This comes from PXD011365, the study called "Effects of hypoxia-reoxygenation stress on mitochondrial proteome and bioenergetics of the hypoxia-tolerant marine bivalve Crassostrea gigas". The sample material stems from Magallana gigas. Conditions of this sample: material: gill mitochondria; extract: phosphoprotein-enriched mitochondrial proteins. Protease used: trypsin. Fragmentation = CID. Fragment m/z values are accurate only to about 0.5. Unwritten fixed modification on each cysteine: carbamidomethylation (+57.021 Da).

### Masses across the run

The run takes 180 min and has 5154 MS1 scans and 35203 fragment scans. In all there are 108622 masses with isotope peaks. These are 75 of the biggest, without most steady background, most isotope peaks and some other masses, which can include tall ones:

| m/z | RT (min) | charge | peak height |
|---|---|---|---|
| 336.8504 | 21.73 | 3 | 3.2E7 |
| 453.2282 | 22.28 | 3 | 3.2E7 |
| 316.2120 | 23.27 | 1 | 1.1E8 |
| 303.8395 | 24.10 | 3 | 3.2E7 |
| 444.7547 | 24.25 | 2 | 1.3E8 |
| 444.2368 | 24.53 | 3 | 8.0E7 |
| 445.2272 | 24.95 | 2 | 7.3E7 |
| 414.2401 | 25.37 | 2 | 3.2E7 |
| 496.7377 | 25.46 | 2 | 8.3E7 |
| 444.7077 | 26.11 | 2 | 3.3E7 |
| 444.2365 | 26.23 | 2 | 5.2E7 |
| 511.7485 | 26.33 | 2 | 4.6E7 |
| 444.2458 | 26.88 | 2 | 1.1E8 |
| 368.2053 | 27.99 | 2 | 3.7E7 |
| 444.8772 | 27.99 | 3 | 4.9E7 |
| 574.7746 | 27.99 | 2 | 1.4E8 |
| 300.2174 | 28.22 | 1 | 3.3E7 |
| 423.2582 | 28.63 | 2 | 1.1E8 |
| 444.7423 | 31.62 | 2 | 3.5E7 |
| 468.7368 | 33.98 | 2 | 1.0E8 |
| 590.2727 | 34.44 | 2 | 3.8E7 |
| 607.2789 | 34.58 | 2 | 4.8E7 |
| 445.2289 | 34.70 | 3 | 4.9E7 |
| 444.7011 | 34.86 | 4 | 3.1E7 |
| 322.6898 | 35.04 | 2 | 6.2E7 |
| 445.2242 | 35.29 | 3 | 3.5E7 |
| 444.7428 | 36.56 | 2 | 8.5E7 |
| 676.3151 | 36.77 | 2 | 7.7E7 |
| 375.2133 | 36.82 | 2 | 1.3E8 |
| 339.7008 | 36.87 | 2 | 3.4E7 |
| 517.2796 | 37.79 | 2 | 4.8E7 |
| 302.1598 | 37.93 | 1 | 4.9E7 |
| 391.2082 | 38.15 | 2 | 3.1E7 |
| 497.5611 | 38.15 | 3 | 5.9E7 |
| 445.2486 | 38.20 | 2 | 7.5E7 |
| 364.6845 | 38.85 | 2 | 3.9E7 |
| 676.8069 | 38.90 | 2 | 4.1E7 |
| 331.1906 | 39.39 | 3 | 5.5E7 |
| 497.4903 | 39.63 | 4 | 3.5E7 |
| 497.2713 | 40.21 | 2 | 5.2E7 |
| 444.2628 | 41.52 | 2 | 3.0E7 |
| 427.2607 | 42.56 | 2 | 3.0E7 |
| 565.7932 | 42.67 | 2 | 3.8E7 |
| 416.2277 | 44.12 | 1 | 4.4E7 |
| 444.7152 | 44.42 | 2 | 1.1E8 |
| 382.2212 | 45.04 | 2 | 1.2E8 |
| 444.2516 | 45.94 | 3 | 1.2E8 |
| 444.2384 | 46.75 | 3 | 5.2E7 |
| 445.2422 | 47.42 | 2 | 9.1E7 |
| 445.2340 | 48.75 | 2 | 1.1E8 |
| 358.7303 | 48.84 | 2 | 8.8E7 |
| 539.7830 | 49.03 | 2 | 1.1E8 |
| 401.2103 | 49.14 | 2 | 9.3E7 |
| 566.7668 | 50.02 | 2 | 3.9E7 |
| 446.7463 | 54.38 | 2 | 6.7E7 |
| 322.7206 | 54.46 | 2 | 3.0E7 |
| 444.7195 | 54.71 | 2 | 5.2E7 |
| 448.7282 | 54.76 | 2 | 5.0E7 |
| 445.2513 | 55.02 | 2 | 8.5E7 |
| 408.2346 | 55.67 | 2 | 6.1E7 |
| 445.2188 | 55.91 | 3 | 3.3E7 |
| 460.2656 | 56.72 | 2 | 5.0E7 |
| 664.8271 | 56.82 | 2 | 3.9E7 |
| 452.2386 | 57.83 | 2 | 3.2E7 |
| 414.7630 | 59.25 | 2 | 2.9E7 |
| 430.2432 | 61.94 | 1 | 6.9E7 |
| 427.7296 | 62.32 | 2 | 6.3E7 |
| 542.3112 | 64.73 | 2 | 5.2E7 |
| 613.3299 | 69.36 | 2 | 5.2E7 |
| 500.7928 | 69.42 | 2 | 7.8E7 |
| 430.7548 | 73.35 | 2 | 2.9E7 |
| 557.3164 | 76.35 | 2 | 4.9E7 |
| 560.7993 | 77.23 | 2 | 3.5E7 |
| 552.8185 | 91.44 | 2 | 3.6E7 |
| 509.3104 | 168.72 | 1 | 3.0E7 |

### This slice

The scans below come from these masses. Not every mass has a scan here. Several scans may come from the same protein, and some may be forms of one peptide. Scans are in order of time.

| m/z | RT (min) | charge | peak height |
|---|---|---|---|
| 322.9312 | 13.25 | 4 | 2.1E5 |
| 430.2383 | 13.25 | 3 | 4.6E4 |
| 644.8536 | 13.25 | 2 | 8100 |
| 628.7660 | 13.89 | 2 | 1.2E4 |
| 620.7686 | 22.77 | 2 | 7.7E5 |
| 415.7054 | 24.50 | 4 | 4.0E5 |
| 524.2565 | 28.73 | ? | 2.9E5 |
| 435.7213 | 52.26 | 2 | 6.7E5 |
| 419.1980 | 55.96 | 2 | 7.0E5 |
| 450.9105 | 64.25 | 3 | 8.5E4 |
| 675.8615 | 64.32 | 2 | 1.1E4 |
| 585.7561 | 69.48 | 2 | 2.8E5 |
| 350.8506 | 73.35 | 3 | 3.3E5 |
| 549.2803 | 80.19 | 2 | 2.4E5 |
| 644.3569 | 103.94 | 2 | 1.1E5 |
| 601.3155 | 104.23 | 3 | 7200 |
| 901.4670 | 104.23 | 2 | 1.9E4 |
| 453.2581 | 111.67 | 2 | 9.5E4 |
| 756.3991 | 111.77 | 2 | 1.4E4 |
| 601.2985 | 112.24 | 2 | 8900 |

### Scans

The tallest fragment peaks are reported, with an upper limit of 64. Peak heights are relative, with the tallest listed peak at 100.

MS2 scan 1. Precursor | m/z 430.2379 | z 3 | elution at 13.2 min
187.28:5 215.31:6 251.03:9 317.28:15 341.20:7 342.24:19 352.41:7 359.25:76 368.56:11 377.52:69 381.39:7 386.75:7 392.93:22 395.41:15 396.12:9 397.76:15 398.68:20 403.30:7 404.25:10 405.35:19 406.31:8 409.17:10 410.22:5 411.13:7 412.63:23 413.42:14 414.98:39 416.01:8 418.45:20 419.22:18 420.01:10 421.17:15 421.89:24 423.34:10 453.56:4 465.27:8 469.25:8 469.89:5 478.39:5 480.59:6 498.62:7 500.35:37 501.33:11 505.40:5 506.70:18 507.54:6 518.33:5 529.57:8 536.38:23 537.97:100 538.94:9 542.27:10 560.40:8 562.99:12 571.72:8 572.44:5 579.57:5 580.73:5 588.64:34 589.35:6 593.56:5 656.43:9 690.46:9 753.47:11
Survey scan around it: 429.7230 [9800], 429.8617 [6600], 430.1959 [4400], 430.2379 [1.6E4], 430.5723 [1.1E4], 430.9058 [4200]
Proposed sequence: ITHLAPGVSHEK
Confidence: confident, 99%
Source protein: CSD domain-containing protein (A0A8W8JDL6, Magallana gigas)
What each peak is: 187.28: a2 | 215.31: b2 | 317.28: b6^2 | 352.41: b3 | 359.25: y10^3 | 377.52: y7^2 | 392.93: y11^3 | 395.41: b8^2 or y3-H2O | 465.27: b4 | 469.25: y9^2 | 500.35: y4 | 501.33: y4 iso1 | 518.33: b5-H2O | 536.38: b5 | 537.97: y10^2 | 562.99: b11-H2O^2 | 588.64: y11^2 | 656.43: y6 | 690.46: b7 | 753.47: y7

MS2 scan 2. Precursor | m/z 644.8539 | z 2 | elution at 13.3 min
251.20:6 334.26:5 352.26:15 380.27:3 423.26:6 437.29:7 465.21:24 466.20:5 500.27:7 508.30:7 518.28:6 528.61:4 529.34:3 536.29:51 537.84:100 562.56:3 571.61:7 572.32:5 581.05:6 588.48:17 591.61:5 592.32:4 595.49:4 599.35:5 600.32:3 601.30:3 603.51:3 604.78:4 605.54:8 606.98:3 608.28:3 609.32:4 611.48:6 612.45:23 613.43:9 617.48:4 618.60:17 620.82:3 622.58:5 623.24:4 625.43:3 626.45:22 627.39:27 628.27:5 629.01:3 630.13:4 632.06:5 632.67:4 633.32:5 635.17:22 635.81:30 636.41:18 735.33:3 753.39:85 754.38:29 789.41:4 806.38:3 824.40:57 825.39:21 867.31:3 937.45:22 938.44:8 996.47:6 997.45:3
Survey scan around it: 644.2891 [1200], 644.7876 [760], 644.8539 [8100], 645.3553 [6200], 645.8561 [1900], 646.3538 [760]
The same neutral mass as scan 1, in a different charge state and at about the same time. Recurring here: that scan's b3, b4, b5, y4, y7, y10^2 and y11^2.
Proposed sequence: ITHLAPGVSHEK
Confidence: confident, 99%
Source protein: CSD domain-containing protein (A0A8W8JDL6, Magallana gigas)
What each peak is: 334.26: b3-H2O | 352.26: b3 | 437.29: a4 | 465.21: b4 | 466.20: b4 iso1 | 500.27: y4 | 508.30: a5 | 518.28: b5-H2O | 536.29: b5 | 537.84: y10^2 | 588.48: y11^2 | 599.35: y5 | 633.32: b6 | 635.81: parent-H2O^2 | 735.33: y7-H2O | 753.39: y7 | 754.38: y7 iso1 | 789.41: b8 | 806.38: y8-H2O | 824.40: y8 | 825.39: y8 iso1 | 937.45: y9 | 938.44: y9 iso1

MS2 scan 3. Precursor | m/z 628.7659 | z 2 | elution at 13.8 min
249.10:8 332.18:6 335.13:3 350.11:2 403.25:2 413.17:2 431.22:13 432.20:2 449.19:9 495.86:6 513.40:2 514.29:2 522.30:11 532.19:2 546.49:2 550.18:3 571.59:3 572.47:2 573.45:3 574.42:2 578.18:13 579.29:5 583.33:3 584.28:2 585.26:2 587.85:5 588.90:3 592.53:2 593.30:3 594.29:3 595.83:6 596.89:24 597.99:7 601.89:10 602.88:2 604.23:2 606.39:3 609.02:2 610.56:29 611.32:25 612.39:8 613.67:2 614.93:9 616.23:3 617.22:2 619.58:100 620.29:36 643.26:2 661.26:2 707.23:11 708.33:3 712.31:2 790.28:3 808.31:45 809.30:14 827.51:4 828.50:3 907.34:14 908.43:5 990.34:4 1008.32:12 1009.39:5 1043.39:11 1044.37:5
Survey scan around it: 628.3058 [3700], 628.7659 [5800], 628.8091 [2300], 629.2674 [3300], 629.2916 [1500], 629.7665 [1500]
Proposed sequence: M[+15.9949]TTVTEENCR
Confidence: confident, 99%
Source protein: GPR158/179 extracellular domain-containing protein (CGI_10027607, K1QLY8, Magallana gigas)
What each peak is: 249.10: b2 | 332.18: b3-H2O | 335.13: y2 | 350.11: b3 | 431.22: b4-H2O | 449.19: y3 or b4 | 532.19: b5-H2O | 550.18: b5 | 578.18: y4 | 579.29: y4 iso1 | 619.58: parent-H2O^2 | 661.26: b6-H2O | 707.23: y5 | 708.33: y5 iso1 | 808.31: y6 | 809.30: y6 iso1 | 907.34: y7 | 908.43: y7 iso1 | 990.34: y8-H2O | 1008.32: y8 | 1009.39: y8 iso1

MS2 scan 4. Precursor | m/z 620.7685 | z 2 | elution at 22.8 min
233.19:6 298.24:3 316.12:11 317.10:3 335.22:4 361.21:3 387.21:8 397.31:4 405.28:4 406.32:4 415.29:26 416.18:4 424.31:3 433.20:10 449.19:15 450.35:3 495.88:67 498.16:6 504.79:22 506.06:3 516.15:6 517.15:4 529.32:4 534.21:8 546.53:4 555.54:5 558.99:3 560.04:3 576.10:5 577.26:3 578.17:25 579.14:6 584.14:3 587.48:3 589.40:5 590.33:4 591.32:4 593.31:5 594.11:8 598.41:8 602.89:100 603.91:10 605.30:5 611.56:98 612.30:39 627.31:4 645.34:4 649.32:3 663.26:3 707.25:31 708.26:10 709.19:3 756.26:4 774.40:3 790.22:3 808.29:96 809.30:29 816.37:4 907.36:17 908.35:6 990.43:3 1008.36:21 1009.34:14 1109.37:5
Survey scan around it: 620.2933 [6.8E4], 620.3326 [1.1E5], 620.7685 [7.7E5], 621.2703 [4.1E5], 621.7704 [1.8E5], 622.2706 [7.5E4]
Relative to scan 3, the neutral mass is about 15.99 Da lighter. Recurring here: that scan's y2, y4, y5, y6, y7 and y8. Shifted by that mass: scan 3's b2 to 233.19, b5 to 534.21.
Proposed sequence: MTTVTEENCR
Confidence: confident, 99%
Source protein: GPR158/179 extracellular domain-containing protein (CGI_10027607, K1QLY8, Magallana gigas)
What each peak is: 233.19: b2 | 316.12: b3-H2O | 335.22: y2 | 405.28: a4 | 415.29: b4-H2O | 433.20: b4 | 449.19: y3 | 450.35: y3 iso1 | 495.88: y8-H2O^2 | 504.79: y8^2 | 516.15: b5-H2O | 534.21: b5 | 578.17: y4 | 579.14: y4 iso1 | 611.56: parent-H2O^2 | 645.34: b6-H2O | 663.26: b6 | 707.25: y5 | 708.26: y5 iso1 | 774.40: b7-H2O | 790.22: y6-H2O | 808.29: y6 | 809.30: y6 iso1 | 907.36: y7 | 908.35: y7 iso1 | 990.43: y8-H2O | 1008.36: y8 | 1009.34: y8 iso1 | 1109.37: y9

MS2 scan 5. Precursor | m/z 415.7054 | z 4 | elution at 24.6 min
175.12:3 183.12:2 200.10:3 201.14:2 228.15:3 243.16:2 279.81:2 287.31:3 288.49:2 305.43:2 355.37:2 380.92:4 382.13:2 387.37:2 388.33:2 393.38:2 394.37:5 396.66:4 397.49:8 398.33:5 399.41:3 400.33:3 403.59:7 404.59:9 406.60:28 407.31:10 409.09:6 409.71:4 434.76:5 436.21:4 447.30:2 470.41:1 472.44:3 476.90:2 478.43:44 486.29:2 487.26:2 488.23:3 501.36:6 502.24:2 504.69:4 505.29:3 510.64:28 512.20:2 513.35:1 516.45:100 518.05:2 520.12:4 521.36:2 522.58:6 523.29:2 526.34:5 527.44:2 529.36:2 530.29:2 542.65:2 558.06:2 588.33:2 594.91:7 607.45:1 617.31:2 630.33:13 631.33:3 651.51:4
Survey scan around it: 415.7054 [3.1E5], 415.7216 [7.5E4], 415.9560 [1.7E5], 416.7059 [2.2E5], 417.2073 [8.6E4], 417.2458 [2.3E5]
Proposed sequence: INMLHGSDSEETAKK
Confidence: confident, 99%
Source protein: Thioredoxin domain-containing protein 3-like protein (CGI_10014958, K1QZ84, Magallana gigas)
What each peak is: 200.10: a2 | 228.15: b2 | 447.30: y4 | 478.43: b9^2 or y13^3 | 510.64: y14-H2O^3 or y14-NH3^3 | 516.45: y14^3 | 526.34: y10^2 | 594.91: y11^2

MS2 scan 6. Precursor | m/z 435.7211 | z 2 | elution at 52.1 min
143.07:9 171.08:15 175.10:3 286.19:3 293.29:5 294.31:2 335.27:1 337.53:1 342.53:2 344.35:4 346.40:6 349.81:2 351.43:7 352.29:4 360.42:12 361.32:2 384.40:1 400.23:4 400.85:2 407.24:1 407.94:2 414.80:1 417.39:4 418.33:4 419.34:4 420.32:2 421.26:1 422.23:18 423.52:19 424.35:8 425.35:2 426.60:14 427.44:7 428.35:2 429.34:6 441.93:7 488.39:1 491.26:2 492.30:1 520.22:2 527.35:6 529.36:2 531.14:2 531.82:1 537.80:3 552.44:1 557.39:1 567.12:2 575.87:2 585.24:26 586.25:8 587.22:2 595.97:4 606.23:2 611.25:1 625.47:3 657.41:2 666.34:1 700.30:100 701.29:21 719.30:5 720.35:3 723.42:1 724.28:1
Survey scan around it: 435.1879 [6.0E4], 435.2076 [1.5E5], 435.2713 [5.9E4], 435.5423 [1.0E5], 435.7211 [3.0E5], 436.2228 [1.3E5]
Proposed sequence: AVDYAGFK
Confidence: confident, 99%
Source protein: GPR158/179 extracellular domain-containing protein (CGI_10027607, K1QLY8, Magallana gigas)
What each peak is: 143.07: a2 | 171.08: b2 | 286.19: b3 | 400.23: y7^2 | 422.23: y4 | 426.60: parent-H2O^2 | 585.24: y5 | 586.25: y5 iso1 | 700.30: y6 | 701.29: y6 iso1

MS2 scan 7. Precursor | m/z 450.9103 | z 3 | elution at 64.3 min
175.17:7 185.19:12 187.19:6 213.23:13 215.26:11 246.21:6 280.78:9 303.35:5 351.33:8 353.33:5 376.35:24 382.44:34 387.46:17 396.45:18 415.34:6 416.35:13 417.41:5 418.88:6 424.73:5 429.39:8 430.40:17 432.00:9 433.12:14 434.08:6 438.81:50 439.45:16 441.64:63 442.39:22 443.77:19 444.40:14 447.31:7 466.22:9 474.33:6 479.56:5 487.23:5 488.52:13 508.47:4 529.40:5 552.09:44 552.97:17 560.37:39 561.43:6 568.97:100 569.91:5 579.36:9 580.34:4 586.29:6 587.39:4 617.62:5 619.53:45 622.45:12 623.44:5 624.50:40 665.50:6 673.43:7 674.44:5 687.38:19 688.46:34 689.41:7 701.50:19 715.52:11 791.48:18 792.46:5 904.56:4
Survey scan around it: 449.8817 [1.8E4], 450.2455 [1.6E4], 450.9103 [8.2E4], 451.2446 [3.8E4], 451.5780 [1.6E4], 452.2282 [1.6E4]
Proposed sequence: LTYHYLLANSR
Confidence: confident, 99%
Source protein: Uncharacterized protein (A0A8W8IGH8, Magallana gigas)
What each peak is: 175.17: y1 | 187.19: a2 | 215.26: b2 | 280.78: y5^2 | 376.35: y3 | 387.46: b6-H2O^2 | 396.45: b6^2 | 418.88: y7^2 | 443.77: b7-H2O^2 | 447.31: y4 | 488.52: b8^2 | 560.37: y5 | 561.43: y5 iso1 | 568.97: y9^2 | 619.53: y10^2 | 673.43: y6 | 791.48: b6 | 792.46: b6 iso1 | 904.56: b7

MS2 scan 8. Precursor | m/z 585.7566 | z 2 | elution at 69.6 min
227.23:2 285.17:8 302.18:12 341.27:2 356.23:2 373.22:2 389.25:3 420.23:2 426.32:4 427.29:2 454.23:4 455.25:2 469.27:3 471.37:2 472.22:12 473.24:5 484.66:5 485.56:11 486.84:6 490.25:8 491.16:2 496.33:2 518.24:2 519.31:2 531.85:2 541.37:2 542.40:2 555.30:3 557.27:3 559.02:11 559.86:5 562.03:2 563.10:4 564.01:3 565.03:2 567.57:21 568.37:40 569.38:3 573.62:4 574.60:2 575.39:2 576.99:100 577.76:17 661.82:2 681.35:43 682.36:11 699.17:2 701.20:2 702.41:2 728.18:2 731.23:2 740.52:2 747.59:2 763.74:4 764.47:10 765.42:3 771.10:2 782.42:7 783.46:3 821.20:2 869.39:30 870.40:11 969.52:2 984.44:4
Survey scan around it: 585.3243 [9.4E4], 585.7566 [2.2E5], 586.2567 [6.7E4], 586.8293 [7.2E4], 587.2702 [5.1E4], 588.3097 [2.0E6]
Proposed sequence: WDSTPDLEAH
Confidence: confident, 99%
Source protein: CSD domain-containing protein (A0A8W8JDL6, Magallana gigas)
What each peak is: 227.23: y2 | 302.18: b2 | 356.23: y3 | 389.25: b3 | 469.27: y4 | 472.22: b4-H2O | 490.25: b4 | 491.16: b4 iso1 | 576.99: parent-H2O^2 | 681.35: y6 | 682.36: y6 iso1 | 764.47: y7-H2O | 765.42: y7-H2O iso1 | 782.42: y7 | 783.46: y7 iso1 | 869.39: y8 | 870.40: y8 iso1 | 984.44: y9

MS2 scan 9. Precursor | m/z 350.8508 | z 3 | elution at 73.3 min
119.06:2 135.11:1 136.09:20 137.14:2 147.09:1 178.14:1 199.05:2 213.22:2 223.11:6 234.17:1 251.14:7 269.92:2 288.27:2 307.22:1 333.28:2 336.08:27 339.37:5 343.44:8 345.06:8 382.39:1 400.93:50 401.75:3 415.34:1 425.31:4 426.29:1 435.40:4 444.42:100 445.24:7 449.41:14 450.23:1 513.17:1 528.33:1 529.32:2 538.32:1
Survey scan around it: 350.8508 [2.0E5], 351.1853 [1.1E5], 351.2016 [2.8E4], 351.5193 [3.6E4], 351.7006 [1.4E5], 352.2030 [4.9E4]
Proposed sequence: YSDFIHLR
Confidence: confident, 99%
Source protein: GPR158/179 extracellular domain-containing protein (CGI_10027607, K1QLY8, Magallana gigas)
What each peak is: 136.09: immonium Y | 213.22: y3^2 | 223.11: a2 | 251.14: b2 | 288.27: y2 | 343.44: y5^2 | 400.93: y6^2 | 425.31: y3 | 426.29: y3 iso1 | 435.40: y7-H2O^2 | 444.42: y7^2

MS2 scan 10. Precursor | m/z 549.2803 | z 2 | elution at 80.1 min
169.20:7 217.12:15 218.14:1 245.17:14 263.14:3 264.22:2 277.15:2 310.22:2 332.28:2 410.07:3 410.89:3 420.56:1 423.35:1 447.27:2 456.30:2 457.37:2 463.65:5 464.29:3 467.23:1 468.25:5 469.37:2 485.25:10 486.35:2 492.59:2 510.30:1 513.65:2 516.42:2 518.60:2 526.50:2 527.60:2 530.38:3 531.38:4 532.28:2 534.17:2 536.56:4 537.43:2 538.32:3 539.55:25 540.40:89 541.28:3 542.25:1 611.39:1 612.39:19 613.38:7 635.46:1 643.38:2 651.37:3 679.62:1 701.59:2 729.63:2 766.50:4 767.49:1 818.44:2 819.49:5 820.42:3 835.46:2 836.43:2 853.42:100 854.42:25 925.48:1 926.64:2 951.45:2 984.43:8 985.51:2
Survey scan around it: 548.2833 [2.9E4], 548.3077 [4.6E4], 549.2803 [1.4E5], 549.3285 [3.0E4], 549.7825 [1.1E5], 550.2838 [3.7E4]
Proposed sequence: IMSDIDLYK
Confidence: confident, 99%
Source protein: Uncharacterized protein (A0A8W8IGH8, Magallana gigas)
What each peak is: 217.12: a2 | 245.17: b2 | 447.27: b4 | 538.32: y4 | 540.40: parent-H2O^2 | 651.37: y5 | 766.50: y6 | 767.49: y6 iso1 | 853.42: y7 | 854.42: y7 iso1 | 984.43: y8 | 985.51: y8 iso1

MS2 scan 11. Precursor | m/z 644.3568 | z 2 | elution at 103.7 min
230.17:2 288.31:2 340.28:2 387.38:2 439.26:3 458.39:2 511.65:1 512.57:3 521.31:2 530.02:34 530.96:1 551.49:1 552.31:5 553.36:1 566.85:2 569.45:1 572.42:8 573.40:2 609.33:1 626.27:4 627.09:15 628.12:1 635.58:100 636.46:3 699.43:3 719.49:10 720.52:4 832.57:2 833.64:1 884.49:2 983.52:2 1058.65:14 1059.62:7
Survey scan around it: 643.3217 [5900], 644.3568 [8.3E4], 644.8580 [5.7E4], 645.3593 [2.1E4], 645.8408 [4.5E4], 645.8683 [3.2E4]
Proposed sequence: QTPELFNAVLR
Confidence: confident, 99%
Source protein: Uncharacterized protein (A0A8W8IGH8, Magallana gigas)
What each peak is: 230.17: b2 | 288.31: y2 | 387.38: y3 | 439.26: b4-NH3 | 458.39: y4 | 530.02: y9^2 | 552.31: b5-NH3 | 553.36: b5-NH3 iso1 | 569.45: b5 | 572.42: y5 | 573.40: y5 iso1 | 635.58: parent-H2O^2 | 699.43: b6-NH3 | 719.49: y6 | 720.52: y6 iso1 | 832.57: y7 | 833.64: y7 iso1 | 884.49: b8-NH3 | 983.52: b9-NH3 | 1058.65: y9 | 1059.62: y9 iso1

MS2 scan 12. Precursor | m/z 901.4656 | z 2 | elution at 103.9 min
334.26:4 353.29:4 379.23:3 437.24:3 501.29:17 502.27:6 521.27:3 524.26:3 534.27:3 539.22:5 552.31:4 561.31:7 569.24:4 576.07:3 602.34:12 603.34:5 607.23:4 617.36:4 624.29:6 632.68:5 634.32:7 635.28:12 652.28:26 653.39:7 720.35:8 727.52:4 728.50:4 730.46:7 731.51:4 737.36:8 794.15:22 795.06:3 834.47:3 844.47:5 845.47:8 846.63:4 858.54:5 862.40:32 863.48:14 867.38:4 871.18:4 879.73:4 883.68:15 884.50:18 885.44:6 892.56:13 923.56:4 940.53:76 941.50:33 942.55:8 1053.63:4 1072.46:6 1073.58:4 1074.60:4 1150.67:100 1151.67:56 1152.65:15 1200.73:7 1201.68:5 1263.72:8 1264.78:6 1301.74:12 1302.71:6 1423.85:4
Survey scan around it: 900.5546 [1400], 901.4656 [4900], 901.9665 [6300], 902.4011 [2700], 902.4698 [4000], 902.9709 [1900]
Proposed sequence: SQYCLPLPLQTPTQR
Confidence: confident, 99%
Source protein: GPR158/179 extracellular domain-containing protein (CGI_10027607, K1QLY8, Magallana gigas)
What each peak is: 379.23: b3 | 501.29: y4 | 502.27: y4 iso1 | 521.27: b4-H2O | 539.22: b4 | 602.34: y5 | 603.34: y5 iso1 | 624.29: a5 | 634.32: b5-H2O | 635.28: b5-NH3 | 652.28: b5 | 653.39: b5 iso1 | 730.46: y6 | 731.51: y6 iso1 | 794.15: y13^2 | 834.47: a7 | 844.47: b7-H2O | 845.47: b7-NH3 | 846.63: b7-NH3 iso1 | 862.40: b7 | 863.48: b7 iso1 | 892.56: parent-H2O^2 | 923.56: y8-NH3 | 940.53: y8 | 941.50: y8 iso1 | 1053.63: y9 | 1072.46: b9 | 1073.58: b9 iso1 | 1150.67: y10 | 1151.67: y10 iso1 | 1200.73: b10 | 1201.68: b10 iso1 | 1263.72: y11 | 1264.78: y11 iso1 | 1301.74: b11 | 1302.71: b11 iso1 | 1423.85: y12

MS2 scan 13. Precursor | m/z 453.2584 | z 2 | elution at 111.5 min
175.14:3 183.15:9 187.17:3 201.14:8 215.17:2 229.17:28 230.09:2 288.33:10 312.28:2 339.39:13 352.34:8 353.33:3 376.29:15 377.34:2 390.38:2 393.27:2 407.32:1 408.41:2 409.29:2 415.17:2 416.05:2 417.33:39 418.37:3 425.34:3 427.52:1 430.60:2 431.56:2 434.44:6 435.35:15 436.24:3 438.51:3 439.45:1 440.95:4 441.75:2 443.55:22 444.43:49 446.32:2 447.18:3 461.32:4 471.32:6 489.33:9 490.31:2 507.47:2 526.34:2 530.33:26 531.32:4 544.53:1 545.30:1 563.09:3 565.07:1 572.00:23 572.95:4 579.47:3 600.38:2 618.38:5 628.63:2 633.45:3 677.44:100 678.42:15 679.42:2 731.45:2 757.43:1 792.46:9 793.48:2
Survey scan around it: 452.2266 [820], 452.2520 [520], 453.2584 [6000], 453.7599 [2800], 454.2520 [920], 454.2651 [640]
Proposed sequence: LDFLELR
Confidence: confident, 99%
Source protein: GPR158/179 extracellular domain-containing protein (CGI_10027607, K1QLY8, Magallana gigas)
What each peak is: 175.14: y1 | 201.14: a2 | 229.17: b2 | 288.33: y2 | 339.39: y5^2 | 376.29: b3 | 377.34: b3 iso1 | 417.33: y3 | 418.37: y3 iso1 | 444.43: parent-H2O^2 | 461.32: a4 | 471.32: b4-H2O | 489.33: b4 | 490.31: b4 iso1 | 530.33: y4 | 531.32: y4 iso1 | 600.38: b5-H2O | 618.38: b5 | 677.44: y5 | 678.42: y5 iso1 | 731.45: b6 | 792.46: y6 | 793.48: y6 iso1

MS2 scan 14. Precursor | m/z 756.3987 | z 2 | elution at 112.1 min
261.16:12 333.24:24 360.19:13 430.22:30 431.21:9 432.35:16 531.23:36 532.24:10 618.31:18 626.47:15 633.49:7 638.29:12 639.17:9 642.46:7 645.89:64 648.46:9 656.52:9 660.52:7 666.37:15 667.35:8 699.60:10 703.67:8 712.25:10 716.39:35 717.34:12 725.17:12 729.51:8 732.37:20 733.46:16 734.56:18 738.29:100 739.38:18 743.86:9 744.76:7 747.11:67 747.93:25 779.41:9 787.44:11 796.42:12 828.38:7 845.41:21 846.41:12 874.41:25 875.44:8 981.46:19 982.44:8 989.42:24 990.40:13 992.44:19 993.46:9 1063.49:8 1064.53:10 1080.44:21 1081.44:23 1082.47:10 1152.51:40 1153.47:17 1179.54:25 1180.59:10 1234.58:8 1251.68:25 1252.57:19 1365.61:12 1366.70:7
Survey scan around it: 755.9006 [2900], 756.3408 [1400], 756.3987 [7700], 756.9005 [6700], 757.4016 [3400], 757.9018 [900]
Proposed sequence: IFVYDSAGQVVWK
Confidence: confident, 99%
Source protein: glutamate carboxypeptidase II (A0A8W8I1X3, Magallana gigas)
What each peak is: 261.16: b2 | 333.24: y2 | 360.19: b3 | 432.35: y3 | 531.23: y4 | 532.24: y4 iso1 | 626.47: y11^2 | 638.29: b5 | 642.46: y5-NH3 | 716.39: y6 | 717.34: y6 iso1 | 725.17: b6 | 747.11: parent-H2O^2 | 787.44: y7 | 796.42: b7 | 874.41: y8 | 875.44: y8 iso1 | 981.46: b9 | 982.44: b9 iso1 | 989.42: y9 | 990.40: y9 iso1 | 1063.49: b10-NH3 | 1080.44: b10 | 1152.51: y10 | 1153.47: y10 iso1 | 1179.54: b11 | 1180.59: b11 iso1 | 1234.58: y11-NH3 | 1251.68: y11 | 1252.57: y11 iso1 | 1365.61: b12 | 1366.70: b12 iso1

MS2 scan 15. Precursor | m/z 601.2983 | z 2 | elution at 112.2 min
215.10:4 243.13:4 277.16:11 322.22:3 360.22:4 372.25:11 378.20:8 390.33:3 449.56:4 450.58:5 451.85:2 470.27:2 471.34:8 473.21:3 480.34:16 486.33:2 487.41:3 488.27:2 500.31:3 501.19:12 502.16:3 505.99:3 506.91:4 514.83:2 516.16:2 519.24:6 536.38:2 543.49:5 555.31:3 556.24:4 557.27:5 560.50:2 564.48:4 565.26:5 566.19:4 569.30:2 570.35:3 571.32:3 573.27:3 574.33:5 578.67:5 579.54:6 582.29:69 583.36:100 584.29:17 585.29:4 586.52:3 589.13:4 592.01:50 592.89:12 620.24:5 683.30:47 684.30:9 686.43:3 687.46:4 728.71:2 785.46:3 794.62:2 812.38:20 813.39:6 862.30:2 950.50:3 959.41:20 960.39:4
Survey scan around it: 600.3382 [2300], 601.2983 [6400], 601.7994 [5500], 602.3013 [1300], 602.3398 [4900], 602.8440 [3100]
Proposed sequence: ELFETPYFR
Confidence: confident, 99%
Source protein: Glycerol-3-phosphate dehydrogenase [NAD(+)] (A0A8W8N2N2, Magallana gigas)
What each peak is: 215.10: a2 | 243.13: b2 | 322.22: y2 | 372.25: b3-H2O | 480.34: y7^2 | 501.19: b4-H2O | 502.16: b4-H2O iso1 | 519.24: b4 | 565.26: y4-NH3 | 582.29: y4 | 592.01: parent-H2O^2 | 620.24: b5 | 683.30: y5 | 684.30: y5 iso1 | 812.38: y6 | 813.39: y6 iso1 | 862.30: b7-H2O | 959.41: y7 | 960.39: y7 iso1

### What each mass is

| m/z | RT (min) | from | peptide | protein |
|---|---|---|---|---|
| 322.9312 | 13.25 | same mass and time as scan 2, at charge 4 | ITHLAPGVSHEK | CSD domain-containing protein (A0A8W8JDL6) |
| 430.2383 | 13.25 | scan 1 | ITHLAPGVSHEK | CSD domain-containing protein (A0A8W8JDL6) |
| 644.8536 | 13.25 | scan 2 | ITHLAPGVSHEK | CSD domain-containing protein (A0A8W8JDL6) |
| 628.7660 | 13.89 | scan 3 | M[+15.9949]TTVTEENCR | GPR158/179 extracellular domain-containing protein (K1QLY8) |
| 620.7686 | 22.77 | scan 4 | MTTVTEENCR | GPR158/179 extracellular domain-containing protein (K1QLY8) |
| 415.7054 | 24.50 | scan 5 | INMLHGSDSEETAKK | Thioredoxin domain-containing protein 3-like protein (K1QZ84) |
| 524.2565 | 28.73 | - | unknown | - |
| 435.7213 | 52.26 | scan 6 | AVDYAGFK | GPR158/179 extracellular domain-containing protein (K1QLY8) |
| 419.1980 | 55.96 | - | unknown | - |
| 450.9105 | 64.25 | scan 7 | LTYHYLLANSR | Uncharacterized protein (A0A8W8IGH8) |
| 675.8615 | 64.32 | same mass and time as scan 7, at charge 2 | LTYHYLLANSR | Uncharacterized protein (A0A8W8IGH8) |
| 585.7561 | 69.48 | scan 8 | WDSTPDLEAH | CSD domain-containing protein (A0A8W8JDL6) |
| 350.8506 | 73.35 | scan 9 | YSDFIHLR | GPR158/179 extracellular domain-containing protein (K1QLY8) |
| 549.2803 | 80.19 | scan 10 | IMSDIDLYK | Uncharacterized protein (A0A8W8IGH8) |
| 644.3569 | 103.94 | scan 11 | QTPELFNAVLR | Uncharacterized protein (A0A8W8IGH8) |
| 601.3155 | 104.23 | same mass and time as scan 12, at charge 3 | SQYCLPLPLQTPTQR | GPR158/179 extracellular domain-containing protein (K1QLY8) |
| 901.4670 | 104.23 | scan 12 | SQYCLPLPLQTPTQR | GPR158/179 extracellular domain-containing protein (K1QLY8) |
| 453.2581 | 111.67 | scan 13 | LDFLELR | GPR158/179 extracellular domain-containing protein (K1QLY8) |
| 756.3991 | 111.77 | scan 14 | IFVYDSAGQVVWK | glutamate carboxypeptidase II (A0A8W8I1X3) |
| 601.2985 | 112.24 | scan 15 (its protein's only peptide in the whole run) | ELFETPYFR | Glycerol-3-phosphate dehydrogenase [NAD(+)] (A0A8W8N2N2) (rests on one peptide) |

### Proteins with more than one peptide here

- Scans 1, 2 and 8: 2 peptides of CSD domain-containing protein (A0A8W8JDL6, Magallana gigas). These scans cover residues 140-161 of its 161 residues.
- Scans 3, 4, 6, 9, 12 and 13: 5 peptides of GPR158/179 extracellular domain-containing protein (CGI_10027607, K1QLY8, Magallana gigas). These scans cover residues 42-51, 308-315, 670-677, 782-788 and 810-824 of its 901 residues.
- Scans 7, 10 and 11: 3 peptides of Uncharacterized protein (A0A8W8IGH8, Magallana gigas). These scans cover residues 224-234, 265-275 and 428-436 of its 660 residues.